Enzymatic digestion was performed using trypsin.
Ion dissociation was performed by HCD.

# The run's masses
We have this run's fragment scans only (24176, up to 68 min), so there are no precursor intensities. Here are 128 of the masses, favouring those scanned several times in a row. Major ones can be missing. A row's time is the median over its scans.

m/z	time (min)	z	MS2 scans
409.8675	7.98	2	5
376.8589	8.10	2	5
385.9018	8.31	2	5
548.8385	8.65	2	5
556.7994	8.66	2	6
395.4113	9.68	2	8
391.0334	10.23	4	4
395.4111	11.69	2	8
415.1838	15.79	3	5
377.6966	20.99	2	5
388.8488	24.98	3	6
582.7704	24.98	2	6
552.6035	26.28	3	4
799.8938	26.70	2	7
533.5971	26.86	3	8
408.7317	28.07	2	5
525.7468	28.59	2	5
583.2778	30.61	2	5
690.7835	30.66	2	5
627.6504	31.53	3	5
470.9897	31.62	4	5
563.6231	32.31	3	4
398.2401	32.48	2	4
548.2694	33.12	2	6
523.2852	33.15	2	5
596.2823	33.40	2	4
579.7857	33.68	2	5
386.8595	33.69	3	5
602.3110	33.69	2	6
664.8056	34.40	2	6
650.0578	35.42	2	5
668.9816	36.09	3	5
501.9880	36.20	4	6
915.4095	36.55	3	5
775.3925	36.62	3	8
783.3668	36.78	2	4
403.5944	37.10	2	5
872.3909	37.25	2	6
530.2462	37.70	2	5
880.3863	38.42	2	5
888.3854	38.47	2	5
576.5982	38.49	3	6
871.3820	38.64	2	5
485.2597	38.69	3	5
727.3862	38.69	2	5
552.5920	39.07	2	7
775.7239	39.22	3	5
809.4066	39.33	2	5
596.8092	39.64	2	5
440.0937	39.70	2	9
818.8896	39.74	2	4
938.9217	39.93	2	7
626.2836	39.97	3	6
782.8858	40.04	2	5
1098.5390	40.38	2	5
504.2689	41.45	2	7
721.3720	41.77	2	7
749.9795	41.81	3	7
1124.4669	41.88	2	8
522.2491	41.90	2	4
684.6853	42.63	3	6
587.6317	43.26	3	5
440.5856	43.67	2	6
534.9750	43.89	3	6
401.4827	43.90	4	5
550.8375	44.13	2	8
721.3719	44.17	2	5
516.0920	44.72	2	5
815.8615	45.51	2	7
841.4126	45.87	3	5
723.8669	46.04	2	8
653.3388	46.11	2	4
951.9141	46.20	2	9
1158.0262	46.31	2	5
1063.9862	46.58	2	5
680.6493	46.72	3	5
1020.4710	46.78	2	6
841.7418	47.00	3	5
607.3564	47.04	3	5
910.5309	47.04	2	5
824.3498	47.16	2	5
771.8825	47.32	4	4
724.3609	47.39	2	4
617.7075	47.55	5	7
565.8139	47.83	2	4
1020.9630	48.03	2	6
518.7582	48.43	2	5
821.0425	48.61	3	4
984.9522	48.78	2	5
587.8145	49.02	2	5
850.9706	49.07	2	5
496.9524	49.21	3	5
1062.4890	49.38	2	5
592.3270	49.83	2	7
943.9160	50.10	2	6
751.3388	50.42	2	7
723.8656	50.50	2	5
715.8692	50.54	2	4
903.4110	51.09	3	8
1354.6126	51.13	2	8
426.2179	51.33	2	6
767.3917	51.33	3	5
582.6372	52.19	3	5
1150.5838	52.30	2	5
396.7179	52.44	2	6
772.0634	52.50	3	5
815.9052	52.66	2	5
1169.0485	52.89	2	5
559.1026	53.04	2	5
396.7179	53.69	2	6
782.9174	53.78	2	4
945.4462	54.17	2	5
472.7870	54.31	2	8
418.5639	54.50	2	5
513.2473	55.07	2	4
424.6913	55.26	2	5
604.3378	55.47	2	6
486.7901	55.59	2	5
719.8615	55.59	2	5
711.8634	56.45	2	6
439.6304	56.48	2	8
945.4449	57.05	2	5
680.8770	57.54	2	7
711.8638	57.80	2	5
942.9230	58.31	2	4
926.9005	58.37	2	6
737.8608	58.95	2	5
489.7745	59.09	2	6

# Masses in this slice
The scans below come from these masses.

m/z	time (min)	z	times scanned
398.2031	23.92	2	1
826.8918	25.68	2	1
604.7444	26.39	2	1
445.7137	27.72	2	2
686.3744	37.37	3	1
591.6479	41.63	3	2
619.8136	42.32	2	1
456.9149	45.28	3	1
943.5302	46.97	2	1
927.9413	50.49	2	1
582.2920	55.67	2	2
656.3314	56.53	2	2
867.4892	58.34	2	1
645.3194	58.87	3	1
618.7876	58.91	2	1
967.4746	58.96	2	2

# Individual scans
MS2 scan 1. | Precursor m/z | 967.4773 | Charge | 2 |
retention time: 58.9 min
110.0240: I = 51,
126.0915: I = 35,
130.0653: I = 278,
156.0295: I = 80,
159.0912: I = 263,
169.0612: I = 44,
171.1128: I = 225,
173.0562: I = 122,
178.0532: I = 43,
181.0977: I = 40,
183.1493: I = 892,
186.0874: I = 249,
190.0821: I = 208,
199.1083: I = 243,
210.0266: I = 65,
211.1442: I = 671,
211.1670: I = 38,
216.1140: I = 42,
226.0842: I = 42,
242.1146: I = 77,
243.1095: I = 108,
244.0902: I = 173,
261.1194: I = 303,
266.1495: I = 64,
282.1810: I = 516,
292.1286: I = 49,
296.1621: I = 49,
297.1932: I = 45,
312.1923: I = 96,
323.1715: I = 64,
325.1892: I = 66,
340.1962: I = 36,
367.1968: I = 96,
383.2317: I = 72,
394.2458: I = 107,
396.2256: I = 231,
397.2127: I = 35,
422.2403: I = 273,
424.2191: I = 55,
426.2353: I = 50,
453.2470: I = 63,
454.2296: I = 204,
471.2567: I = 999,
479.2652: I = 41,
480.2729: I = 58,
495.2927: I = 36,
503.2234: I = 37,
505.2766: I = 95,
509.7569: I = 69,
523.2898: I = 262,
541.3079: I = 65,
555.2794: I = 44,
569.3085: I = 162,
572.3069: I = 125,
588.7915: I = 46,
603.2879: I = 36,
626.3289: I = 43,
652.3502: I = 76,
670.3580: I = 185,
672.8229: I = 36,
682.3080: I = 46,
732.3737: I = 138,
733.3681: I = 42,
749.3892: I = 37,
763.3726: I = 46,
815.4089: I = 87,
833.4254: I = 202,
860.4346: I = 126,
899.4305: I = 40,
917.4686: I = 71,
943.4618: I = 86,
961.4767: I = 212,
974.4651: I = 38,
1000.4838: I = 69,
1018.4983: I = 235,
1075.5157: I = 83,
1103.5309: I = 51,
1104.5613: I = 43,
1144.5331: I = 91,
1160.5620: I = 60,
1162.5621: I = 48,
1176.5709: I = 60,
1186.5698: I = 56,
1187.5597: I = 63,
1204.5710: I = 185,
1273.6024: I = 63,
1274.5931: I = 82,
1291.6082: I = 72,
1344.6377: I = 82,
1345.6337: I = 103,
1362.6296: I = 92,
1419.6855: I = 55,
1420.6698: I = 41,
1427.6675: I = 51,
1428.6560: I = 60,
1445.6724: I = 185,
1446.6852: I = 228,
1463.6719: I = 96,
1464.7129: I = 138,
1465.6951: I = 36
Ranking:
* TPPAGVFYQGWSATPIANG (prob. 0.99)
Matched peaks: W immonium at 159.0912 | a2 at 171.1128 | y2-NH3 at 173.0562 | b2-H2O at 181.0977 | PI-CO internal at 183.1493 | QG internal at 186.0874 | y2 at 190.0821 | b2 at 199.1083 | PI internal at 211.1442 | y3-H2O at 243.1095 | y3-NH3 at 244.0902 | y3 at 261.1194 | PPA internal at 266.1495 | PIA internal at 282.1810 | YQ internal at 292.1286 | b3 at 296.1621 | TPI internal at 312.1923 | PPAG internal at 323.1715 | PAGV internal at 325.1892 | b4 at 367.1968 | ATPI internal at 383.2317 | a5 at 396.2256 | PPAGV internal at 422.2403 | b5 at 424.2191 | y5-NH3 at 454.2296 | y5 at 471.2567 | a6 at 495.2927 | b6-H2O at 505.2766 | b6 at 523.2898 | y6-NH3 at 555.2794 | PPAGVF internal at 569.3085 | y6 at 572.3069 | b7-H2O at 652.3502 | b7 at 670.3580 | b8-H2O at 815.4089 | b8 at 833.4254 | y9-NH3 at 899.4305 | b9-H2O at 943.4618 | b9 at 961.4767 | b10-H2O at 1000.4838 | b10 at 1018.4983 | b11-H2O at 1186.5698 | b11-NH3 at 1187.5597 | b11 at 1204.5710 | b12-H2O at 1273.6024 | b12-NH3 at 1274.5931 | b12 at 1291.6082 | b13-H2O at 1344.6377 | b13-NH3 at 1345.6337 | b13 at 1362.6296 | b14-H2O at 1445.6724 | b14-NH3 at 1446.6852 | b14 at 1463.6719

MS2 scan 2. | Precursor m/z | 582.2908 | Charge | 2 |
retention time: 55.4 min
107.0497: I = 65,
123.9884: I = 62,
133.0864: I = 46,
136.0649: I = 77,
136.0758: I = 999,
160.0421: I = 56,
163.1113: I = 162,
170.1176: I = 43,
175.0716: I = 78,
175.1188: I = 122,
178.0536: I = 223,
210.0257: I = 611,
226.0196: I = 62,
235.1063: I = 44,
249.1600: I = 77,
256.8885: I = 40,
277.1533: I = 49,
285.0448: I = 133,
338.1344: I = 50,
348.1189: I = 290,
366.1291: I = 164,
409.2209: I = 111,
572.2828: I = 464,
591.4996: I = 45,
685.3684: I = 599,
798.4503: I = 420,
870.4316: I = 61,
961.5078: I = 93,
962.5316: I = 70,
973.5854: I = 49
Ranking:
* DSYLLYSFR (prob. 0.99)
Matched peaks: Y immonium at 136.0758 | a2 at 175.0716 | y1 at 175.1188 | SF internal at 235.1063 | YL-CO internal at 249.1600 | YL internal at 277.1533 | a3 at 338.1344 | b3-H2O at 348.1189 | b3 at 366.1291 | y3 at 409.2209 | y4 at 572.2828 | y5 at 685.3684 | y6 at 798.4503 | y7 at 961.5078

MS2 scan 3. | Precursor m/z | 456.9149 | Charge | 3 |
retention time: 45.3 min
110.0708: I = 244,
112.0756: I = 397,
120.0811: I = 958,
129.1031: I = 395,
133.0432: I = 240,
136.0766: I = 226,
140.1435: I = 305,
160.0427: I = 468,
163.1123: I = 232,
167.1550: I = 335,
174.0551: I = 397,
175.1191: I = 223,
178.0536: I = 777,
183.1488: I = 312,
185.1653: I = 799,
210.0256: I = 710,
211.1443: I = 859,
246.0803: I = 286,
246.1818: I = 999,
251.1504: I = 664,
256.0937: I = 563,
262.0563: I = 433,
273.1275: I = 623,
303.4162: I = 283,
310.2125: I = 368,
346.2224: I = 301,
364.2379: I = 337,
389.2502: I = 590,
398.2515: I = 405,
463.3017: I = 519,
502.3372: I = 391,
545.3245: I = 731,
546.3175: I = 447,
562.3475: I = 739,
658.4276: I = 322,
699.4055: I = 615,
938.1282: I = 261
Ranking:
* HLLVEC[Carbamidomethyl]DLLTR (prob. 0.99)
Matched peaks: H immonium at 110.0708 | C(cam) immonium at 133.0432 | y1 at 175.1191 | b2 at 251.1504 | b3-H2O at 346.2224 | b3 at 364.2379 | y3 at 389.2502 | b4 at 463.3017 | y4 at 502.3372

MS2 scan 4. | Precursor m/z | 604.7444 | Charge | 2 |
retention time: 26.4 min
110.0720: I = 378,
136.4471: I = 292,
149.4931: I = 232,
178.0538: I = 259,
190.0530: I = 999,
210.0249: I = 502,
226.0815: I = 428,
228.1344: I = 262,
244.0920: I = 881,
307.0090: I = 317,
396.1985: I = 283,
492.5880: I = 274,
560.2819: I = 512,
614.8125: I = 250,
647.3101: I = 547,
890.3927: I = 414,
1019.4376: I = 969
Ranking:
* [Acetyl]-M[Oxidation]EDQSGSSGPR (prob. 0.90)
Matched peaks: b1 at 190.0530 | DQ internal at 244.0920 | y6 at 560.2819 | y7 at 647.3101 | y9 at 890.3927 | y10 at 1019.4376

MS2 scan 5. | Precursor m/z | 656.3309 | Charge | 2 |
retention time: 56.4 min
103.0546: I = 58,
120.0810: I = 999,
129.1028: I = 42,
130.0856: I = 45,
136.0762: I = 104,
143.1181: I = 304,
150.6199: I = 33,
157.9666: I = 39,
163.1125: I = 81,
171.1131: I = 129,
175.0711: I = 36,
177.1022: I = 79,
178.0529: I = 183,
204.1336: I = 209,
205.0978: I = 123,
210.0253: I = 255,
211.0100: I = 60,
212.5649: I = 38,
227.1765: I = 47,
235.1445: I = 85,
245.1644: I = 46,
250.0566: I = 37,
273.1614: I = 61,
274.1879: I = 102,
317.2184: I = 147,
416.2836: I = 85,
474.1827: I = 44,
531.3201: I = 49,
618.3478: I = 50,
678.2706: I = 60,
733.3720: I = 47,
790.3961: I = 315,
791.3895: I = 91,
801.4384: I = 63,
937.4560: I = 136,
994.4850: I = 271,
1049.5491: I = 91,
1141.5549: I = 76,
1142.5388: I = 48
Ranking:
* GIFGFGDSDVIGK (prob. 0.99)
Matched peaks: F immonium at 120.0810 | y1-H2O at 129.1028 | y1-NH3 at 130.0856 | a2 at 143.1181 | b2 at 171.1131 | FG-CO internal at 177.1022 | y2 at 204.1336 | FG internal at 205.0978 | y3 at 317.2184 | y4 at 416.2836 | y5 at 531.3201 | y6 at 618.3478 | y7 at 733.3720 | y8 at 790.3961 | y9 at 937.4560 | y10 at 994.4850 | y11 at 1141.5549

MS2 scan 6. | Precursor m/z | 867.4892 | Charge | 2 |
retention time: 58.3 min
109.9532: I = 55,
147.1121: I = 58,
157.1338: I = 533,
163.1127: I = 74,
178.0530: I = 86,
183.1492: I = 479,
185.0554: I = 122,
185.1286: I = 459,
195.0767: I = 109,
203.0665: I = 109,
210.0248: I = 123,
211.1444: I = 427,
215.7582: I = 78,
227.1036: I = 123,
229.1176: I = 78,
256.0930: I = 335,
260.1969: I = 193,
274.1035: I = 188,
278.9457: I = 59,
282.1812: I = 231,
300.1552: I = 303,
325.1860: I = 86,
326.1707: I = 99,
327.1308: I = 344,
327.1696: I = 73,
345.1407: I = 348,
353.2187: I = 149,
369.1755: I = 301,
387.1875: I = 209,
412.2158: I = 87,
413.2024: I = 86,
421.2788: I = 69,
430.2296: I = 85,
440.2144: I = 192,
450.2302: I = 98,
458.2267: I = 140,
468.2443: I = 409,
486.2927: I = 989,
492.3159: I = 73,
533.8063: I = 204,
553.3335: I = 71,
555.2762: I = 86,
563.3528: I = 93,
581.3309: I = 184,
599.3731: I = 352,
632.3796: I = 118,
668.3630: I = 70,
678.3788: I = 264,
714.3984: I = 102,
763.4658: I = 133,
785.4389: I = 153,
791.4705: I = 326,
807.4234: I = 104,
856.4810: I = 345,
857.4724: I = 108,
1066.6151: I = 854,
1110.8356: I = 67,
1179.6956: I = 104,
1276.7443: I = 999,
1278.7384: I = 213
Ranking:
* AIDSAPLPLAADIPEIK (prob. 0.99)
Matched peaks: y1 at 147.1121 | a2 at 157.1338 | PL-CO internal at 183.1492 | DS-H2O internal at 185.0554 | b2 at 185.1286 | DS internal at 203.0665 | PL internal at 211.1444 | PE internal at 227.1036 | ID internal at 229.1176 | DSA-H2O internal at 256.0930 | y2 at 260.1969 | DSA internal at 274.1035 | APL internal at 282.1812 | b3 at 300.1552 | DIP internal at 326.1707 | PLAA internal at 353.2187 | b4-H2O at 369.1755 | b4 at 387.1875 | PLPL internal at 421.2788 | a5 at 430.2296 | b5-H2O at 440.2144 | b5 at 458.2267 | PLAAD internal at 468.2443 | y4 at 486.2927 | PLPLA internal at 492.3159 | y10^2 at 533.8063 | b6 at 555.2762 | PLPLAA internal at 563.3528 | PLAADI internal at 581.3309 | y5 at 599.3731 | b7 at 668.3630 | y6 at 714.3984 | y7 at 785.4389 | y8 at 856.4810 | y10 at 1066.6151 | y11 at 1179.6956 | y12 at 1276.7443

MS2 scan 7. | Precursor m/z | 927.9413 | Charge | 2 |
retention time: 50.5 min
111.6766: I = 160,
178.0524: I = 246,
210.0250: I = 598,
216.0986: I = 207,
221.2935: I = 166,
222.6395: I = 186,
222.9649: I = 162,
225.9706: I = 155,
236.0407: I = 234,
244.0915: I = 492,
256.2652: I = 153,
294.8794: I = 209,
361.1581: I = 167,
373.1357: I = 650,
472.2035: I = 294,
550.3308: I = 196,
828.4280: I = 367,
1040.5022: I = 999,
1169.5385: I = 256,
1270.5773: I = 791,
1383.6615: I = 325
Ranking:
* NEEVITEPDYDLYVR (prob. 0.99)
Matched peaks: a2 at 216.0986 | b2 at 244.0915 | b3 at 373.1357 | b4 at 472.2035 | y4 at 550.3308 | y6 at 828.4280 | y8 at 1040.5022 | y9 at 1169.5385 | y10 at 1270.5773 | y11 at 1383.6615

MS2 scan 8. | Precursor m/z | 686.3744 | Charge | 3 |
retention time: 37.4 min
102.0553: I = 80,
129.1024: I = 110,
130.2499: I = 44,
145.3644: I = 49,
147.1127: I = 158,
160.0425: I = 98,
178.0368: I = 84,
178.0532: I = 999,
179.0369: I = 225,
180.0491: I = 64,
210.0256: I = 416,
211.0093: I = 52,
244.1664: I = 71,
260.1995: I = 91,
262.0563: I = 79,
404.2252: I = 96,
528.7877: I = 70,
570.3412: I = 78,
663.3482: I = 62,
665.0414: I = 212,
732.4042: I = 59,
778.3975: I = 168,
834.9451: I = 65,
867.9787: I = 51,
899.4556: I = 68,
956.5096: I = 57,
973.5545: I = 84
Ranking:
* VRGEKPGM[Oxidation]NVQLTEIEIK (prob. 0.90)
Matched peaks: E immonium at 102.0553 | y1-H2O at 129.1024 | y1 at 147.1127 | y2 at 260.1995 | b5 at 570.3412 | b12^2 at 663.3482 | parent-CH4SO^3 at 665.0414 | y6 at 732.4042 | b14^2 at 778.3975 | b15^2 at 834.9451 | b16^2 at 899.4556 | y8 at 973.5545

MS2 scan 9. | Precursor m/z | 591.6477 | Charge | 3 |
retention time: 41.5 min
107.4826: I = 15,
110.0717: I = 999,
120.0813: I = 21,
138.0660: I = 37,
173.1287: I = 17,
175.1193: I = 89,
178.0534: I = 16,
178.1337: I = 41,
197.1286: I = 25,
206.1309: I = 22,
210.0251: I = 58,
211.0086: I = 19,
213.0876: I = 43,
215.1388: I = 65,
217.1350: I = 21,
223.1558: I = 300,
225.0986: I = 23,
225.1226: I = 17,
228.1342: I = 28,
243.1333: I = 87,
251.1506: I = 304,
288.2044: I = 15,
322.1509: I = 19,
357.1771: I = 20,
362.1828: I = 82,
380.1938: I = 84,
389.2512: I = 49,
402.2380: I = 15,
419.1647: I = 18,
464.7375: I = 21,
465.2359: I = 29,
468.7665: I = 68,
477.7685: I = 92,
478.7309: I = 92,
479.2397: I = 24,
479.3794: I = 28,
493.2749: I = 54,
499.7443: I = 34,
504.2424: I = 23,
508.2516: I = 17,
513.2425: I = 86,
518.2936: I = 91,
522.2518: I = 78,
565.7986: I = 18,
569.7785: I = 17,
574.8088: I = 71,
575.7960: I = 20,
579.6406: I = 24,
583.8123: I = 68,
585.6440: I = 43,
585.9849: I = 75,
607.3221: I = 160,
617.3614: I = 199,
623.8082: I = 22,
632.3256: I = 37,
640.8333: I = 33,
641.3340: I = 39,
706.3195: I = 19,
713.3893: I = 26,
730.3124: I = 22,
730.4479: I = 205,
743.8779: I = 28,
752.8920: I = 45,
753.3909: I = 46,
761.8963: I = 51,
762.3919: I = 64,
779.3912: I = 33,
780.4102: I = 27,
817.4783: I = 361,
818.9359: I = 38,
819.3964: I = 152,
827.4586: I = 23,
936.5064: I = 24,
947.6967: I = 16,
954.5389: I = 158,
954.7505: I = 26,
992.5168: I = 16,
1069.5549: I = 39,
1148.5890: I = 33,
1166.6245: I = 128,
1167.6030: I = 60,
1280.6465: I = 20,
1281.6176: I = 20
Ranking:
* HLEINPDHSIVETLR (prob. 0.99)
Matched peaks: H immonium at 110.0717 | y1 at 175.1193 | TL-H2O internal at 197.1286 | PD internal at 213.0876 | TL internal at 215.1388 | a2 at 223.1558 | HS internal at 225.0986 | LE-H2O internal at 225.1226 | IN internal at 228.1342 | LE internal at 243.1333 | b2 at 251.1506 | y2 at 288.2044 | EIN internal at 357.1771 | b3-H2O at 362.1828 | b3 at 380.1938 | y3 at 389.2512 | y8-H2O^2 at 468.7665 | y8^2 at 477.7685 | b8^2 at 478.7309 | b4 at 493.2749 | b9-H2O^2 at 513.2425 | y4 at 518.2936 | b9^2 at 522.2518 | b10-H2O^2 at 569.7785 | y10-H2O^2 at 574.8088 | y10^2 at 583.8123 | parent-H2O^3 at 585.6440 | b5 at 607.3221 | y5 at 617.3614 | y11-NH3^2 at 632.3256 | y11^2 at 640.8333 | y11^2 isotope at 641.3340 | y6 at 730.4479 | y13-H2O^2 at 752.8920 | y13-NH3^2 at 753.3909 | y13^2 at 761.8963 | y13^2 isotope at 762.3919 | y7 at 817.4783 | b7 at 819.3964 | y8 at 954.5389 | y9 at 1069.5549 | y10 at 1166.6245 | y11 at 1280.6465

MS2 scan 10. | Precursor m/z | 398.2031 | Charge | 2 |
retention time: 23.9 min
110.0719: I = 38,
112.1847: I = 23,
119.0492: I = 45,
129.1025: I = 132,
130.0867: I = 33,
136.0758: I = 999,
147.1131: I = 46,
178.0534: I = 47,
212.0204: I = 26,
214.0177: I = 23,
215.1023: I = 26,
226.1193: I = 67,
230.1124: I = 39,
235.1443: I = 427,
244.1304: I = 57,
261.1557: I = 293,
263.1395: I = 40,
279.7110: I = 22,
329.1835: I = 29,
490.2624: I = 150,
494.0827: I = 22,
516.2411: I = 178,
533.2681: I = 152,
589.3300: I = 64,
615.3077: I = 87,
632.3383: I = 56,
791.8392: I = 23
Ranking:
* YVNASNK (prob. 0.75)
Matched peaks: y1-H2O at 129.1025 | y1-NH3 at 130.0867 | Y immonium at 136.0758 | y1 at 147.1131 | a2 at 235.1443 | y2-NH3 at 244.1304 | y2 at 261.1557 | b2 at 263.1395 | y5-NH3 at 516.2411 | y5 at 533.2681 | y6-NH3 at 615.3077 | y6 at 632.3383

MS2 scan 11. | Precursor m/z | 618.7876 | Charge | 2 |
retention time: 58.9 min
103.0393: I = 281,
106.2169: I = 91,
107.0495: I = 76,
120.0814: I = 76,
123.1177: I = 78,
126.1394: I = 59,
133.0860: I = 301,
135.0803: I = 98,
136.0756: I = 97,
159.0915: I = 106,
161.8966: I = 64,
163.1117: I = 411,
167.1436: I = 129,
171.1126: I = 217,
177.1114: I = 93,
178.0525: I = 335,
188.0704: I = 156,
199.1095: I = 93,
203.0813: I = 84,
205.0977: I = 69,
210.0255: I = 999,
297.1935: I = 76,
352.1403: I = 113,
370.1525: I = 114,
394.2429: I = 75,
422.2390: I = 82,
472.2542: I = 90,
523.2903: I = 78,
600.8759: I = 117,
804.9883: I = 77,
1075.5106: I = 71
Ranking: no peptide assigned

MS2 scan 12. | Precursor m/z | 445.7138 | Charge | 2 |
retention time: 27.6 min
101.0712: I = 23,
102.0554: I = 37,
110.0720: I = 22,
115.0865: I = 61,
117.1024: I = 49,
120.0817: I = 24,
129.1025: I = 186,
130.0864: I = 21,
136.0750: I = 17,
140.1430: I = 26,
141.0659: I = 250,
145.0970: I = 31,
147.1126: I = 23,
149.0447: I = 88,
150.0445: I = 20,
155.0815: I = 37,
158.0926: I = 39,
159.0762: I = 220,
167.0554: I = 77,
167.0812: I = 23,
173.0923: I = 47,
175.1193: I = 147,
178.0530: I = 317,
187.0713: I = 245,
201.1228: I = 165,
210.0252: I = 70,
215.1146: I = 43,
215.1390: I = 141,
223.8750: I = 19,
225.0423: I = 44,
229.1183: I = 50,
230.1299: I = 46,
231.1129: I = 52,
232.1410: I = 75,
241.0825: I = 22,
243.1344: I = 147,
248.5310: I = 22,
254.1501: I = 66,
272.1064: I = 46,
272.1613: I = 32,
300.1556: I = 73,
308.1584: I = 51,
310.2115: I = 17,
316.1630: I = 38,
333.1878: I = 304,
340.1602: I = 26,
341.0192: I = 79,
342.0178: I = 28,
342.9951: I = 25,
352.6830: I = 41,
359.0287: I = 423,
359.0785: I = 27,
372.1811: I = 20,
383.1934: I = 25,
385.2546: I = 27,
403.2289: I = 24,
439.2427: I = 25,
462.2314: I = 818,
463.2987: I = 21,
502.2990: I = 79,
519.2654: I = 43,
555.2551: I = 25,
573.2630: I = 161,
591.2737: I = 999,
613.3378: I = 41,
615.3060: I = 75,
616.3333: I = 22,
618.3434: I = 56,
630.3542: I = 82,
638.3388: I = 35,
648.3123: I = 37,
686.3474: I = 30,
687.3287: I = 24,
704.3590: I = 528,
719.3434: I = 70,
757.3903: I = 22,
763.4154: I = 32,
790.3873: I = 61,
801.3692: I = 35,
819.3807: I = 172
Ranking:
* ADLEETGR (prob. 0.99)
Matched peaks: E immonium at 102.0554 | y1-NH3 at 158.0926 | a2 at 159.0762 | y1 at 175.1193 | b2 at 187.0713 | DL-CO internal at 201.1228 | y2-NH3 at 215.1146 | LE-CO internal at 215.1390 | DL internal at 229.1183 | y2 at 232.1410 | LE internal at 243.1344 | a3 at 272.1613 | b3 at 300.1556 | y3-NH3 at 316.1630 | y3 at 333.1878 | y6^2 at 352.6830 | y4 at 462.2314 | y5-H2O at 573.2630 | y5 at 591.2737 | y6-H2O at 686.3474 | y6-NH3 at 687.3287 | y6 at 704.3590 | y7-H2O at 801.3692 | y7 at 819.3807

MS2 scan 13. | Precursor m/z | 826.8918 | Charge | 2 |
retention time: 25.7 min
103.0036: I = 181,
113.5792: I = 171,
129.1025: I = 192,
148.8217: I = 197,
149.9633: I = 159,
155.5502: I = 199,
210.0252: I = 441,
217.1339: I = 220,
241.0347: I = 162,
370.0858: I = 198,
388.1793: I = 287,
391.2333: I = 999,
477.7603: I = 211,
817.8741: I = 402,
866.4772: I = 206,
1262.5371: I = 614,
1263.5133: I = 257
Ranking:
* KGSDETGDGSEAKPFK (prob. 0.60)
Matched peaks: y1-H2O at 129.1025 | b4 at 388.1793 | y3 at 391.2333 | parent-H2O^2 at 817.8741 | b13 at 1262.5371

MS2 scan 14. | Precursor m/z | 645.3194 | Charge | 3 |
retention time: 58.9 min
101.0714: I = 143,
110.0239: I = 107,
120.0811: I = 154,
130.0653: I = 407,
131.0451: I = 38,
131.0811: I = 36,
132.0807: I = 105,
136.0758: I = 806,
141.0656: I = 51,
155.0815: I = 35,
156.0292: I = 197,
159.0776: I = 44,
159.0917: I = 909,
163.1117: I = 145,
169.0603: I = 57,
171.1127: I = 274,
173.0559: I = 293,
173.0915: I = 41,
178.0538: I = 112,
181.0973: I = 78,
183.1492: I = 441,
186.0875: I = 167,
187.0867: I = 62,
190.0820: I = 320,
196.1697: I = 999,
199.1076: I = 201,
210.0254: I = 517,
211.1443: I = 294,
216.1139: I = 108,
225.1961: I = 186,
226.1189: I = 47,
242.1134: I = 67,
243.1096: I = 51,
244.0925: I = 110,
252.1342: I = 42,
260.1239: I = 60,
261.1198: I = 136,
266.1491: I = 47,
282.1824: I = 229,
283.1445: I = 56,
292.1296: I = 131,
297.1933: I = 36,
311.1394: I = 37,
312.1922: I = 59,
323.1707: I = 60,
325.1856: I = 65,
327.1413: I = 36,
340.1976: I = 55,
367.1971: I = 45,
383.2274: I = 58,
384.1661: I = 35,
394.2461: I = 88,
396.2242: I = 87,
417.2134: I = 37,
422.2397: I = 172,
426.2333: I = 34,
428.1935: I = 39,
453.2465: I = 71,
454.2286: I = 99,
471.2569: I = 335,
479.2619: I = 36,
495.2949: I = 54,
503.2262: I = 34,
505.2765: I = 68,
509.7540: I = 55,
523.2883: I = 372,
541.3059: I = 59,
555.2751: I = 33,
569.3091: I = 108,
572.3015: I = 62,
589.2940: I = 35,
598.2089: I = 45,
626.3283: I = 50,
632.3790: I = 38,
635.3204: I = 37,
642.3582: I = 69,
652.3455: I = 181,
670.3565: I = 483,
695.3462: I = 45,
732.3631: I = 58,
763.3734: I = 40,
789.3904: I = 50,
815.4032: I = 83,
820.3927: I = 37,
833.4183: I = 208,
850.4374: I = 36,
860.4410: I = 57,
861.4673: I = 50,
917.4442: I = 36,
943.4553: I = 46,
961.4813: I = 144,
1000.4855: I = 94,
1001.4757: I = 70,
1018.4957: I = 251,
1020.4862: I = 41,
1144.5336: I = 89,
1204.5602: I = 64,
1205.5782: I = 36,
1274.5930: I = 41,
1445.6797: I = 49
The same neutral mass as scan 1, in a different charge state and at about the same time. The peaks in common include that scan's b8, b9, b10, b11, y2, y3, y5 and y6.
Ranking:
* TPPAGVFYQGWSATPIANG (prob. 0.99)
Matched peaks: Q immonium at 101.0714 | F immonium at 120.0811 | SA-CO internal at 131.0811 | Y immonium at 136.0758 | SA-H2O internal at 141.0656 | AT-H2O internal at 155.0815 | SA internal at 159.0776 | W immonium at 159.0917 | a2 at 171.1127 | y2-NH3 at 173.0559 | AT internal at 173.0915 | b2-H2O at 181.0973 | PI-CO internal at 183.1492 | QG internal at 186.0875 | y2 at 190.0820 | b2 at 199.1076 | PI internal at 211.1443 | PAG internal at 226.1189 | SAT-H2O internal at 242.1134 | y3-H2O at 243.1096 | y3-NH3 at 244.0925 | SAT internal at 260.1239 | y3 at 261.1198 | PPA internal at 266.1491 | PIA internal at 282.1824 | FY-CO internal at 283.1445 | YQ internal at 292.1296 | FY internal at 311.1394 | TPI internal at 312.1922 | PPAG internal at 323.1707 | PAGV internal at 325.1856 | b4 at 367.1971 | ATPI internal at 383.2274 | PIAN internal at 396.2242 | PPAGV internal at 422.2397 | y5-NH3 at 454.2286 | y5 at 471.2569 | a6 at 495.2949 | b6-H2O at 505.2765 | b6 at 523.2883 | y6-NH3 at 555.2751 | PPAGVF internal at 569.3091 | y6 at 572.3015 | PAGVFY internal at 635.3204 | a7 at 642.3582 | b7-H2O at 652.3455 | b7 at 670.3565 | b8-H2O at 815.4032 | b8 at 833.4183 | b9-H2O at 943.4553 | b9 at 961.4813 | b10-H2O at 1000.4855 | b10-NH3 at 1001.4757 | b10 at 1018.4957 | b11 at 1204.5602 | b12-NH3 at 1274.5930 | b14-H2O at 1445.6797

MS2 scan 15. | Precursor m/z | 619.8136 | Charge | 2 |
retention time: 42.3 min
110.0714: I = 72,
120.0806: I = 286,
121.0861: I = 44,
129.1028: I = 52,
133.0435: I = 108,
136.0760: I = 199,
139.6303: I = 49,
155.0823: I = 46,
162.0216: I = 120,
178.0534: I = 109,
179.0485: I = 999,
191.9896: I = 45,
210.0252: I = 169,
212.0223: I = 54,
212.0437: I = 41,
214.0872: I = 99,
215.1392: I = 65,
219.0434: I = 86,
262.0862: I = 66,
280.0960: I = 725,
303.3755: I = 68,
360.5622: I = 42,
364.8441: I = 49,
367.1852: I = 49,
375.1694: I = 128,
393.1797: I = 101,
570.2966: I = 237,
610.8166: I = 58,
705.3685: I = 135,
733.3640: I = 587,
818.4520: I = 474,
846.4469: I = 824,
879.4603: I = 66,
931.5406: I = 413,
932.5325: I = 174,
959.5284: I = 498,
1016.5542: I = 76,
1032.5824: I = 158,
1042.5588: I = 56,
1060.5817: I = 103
Ranking:
* RVENAYILTC[Carbamidomethyl] (prob. 0.99)
Matched peaks: C(cam) immonium at 133.0435 | Y immonium at 136.0760 | y1 at 179.0485 | LT internal at 215.1392 | y2-H2O at 262.0862 | y2 at 280.0960 | b6^2 at 367.1852 | y3-H2O at 375.1694 | y3 at 393.1797 | b5 at 570.2966 | a6 at 705.3685 | b6 at 733.3640 | a7 at 818.4520 | b7 at 846.4469 | a8 at 931.5406 | b8 at 959.5284 | a9 at 1032.5824 | b9-H2O at 1042.5588 | b9 at 1060.5817

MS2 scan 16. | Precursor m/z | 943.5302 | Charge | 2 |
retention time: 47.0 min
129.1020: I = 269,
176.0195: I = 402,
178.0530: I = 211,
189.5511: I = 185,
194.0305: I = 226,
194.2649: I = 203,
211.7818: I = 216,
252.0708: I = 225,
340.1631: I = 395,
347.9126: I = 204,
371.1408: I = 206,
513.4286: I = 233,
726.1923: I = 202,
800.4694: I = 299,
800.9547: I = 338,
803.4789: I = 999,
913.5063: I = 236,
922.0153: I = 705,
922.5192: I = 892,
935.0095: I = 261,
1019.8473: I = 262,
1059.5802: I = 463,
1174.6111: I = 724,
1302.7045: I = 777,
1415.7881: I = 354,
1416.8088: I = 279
Ranking:
* ERALLKDQQPGTFLLR at M+1 (prob. 0.85)
Matched peaks: b3-NH3 at 340.1631 | y14^2 at 800.4694 | y7 at 803.4789 | y8-H2O at 913.5063 | y9 at 1059.5802 | y10 at 1174.6111 | y11 at 1302.7045 | y12 at 1415.7881

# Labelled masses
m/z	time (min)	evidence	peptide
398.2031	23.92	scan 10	YVNASNK (uncertain)
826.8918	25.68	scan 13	KGSDETGDGSEAKPFK (uncertain)
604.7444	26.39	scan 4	[Acetyl]-M[Oxidation]EDQSGSSGPR
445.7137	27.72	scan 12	ADLEETGR
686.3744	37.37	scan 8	VRGEKPGM[Oxidation]NVQLTEIEIK
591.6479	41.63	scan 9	HLEINPDHSIVETLR
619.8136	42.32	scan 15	RVENAYILTC[Carbamidomethyl]
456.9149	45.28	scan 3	HLLVEC[Carbamidomethyl]DLLTR
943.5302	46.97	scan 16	ERALLKDQQPGTFLLR at M+1
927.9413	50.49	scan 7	NEEVITEPDYDLYVR
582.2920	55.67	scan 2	DSYLLYSFR
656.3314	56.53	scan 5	GIFGFGDSDVIGK
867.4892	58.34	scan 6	AIDSAPLPLAADIPEIK
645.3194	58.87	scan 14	TPPAGVFYQGWSATPIANG
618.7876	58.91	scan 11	no label
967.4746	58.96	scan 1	TPPAGVFYQGWSATPIANG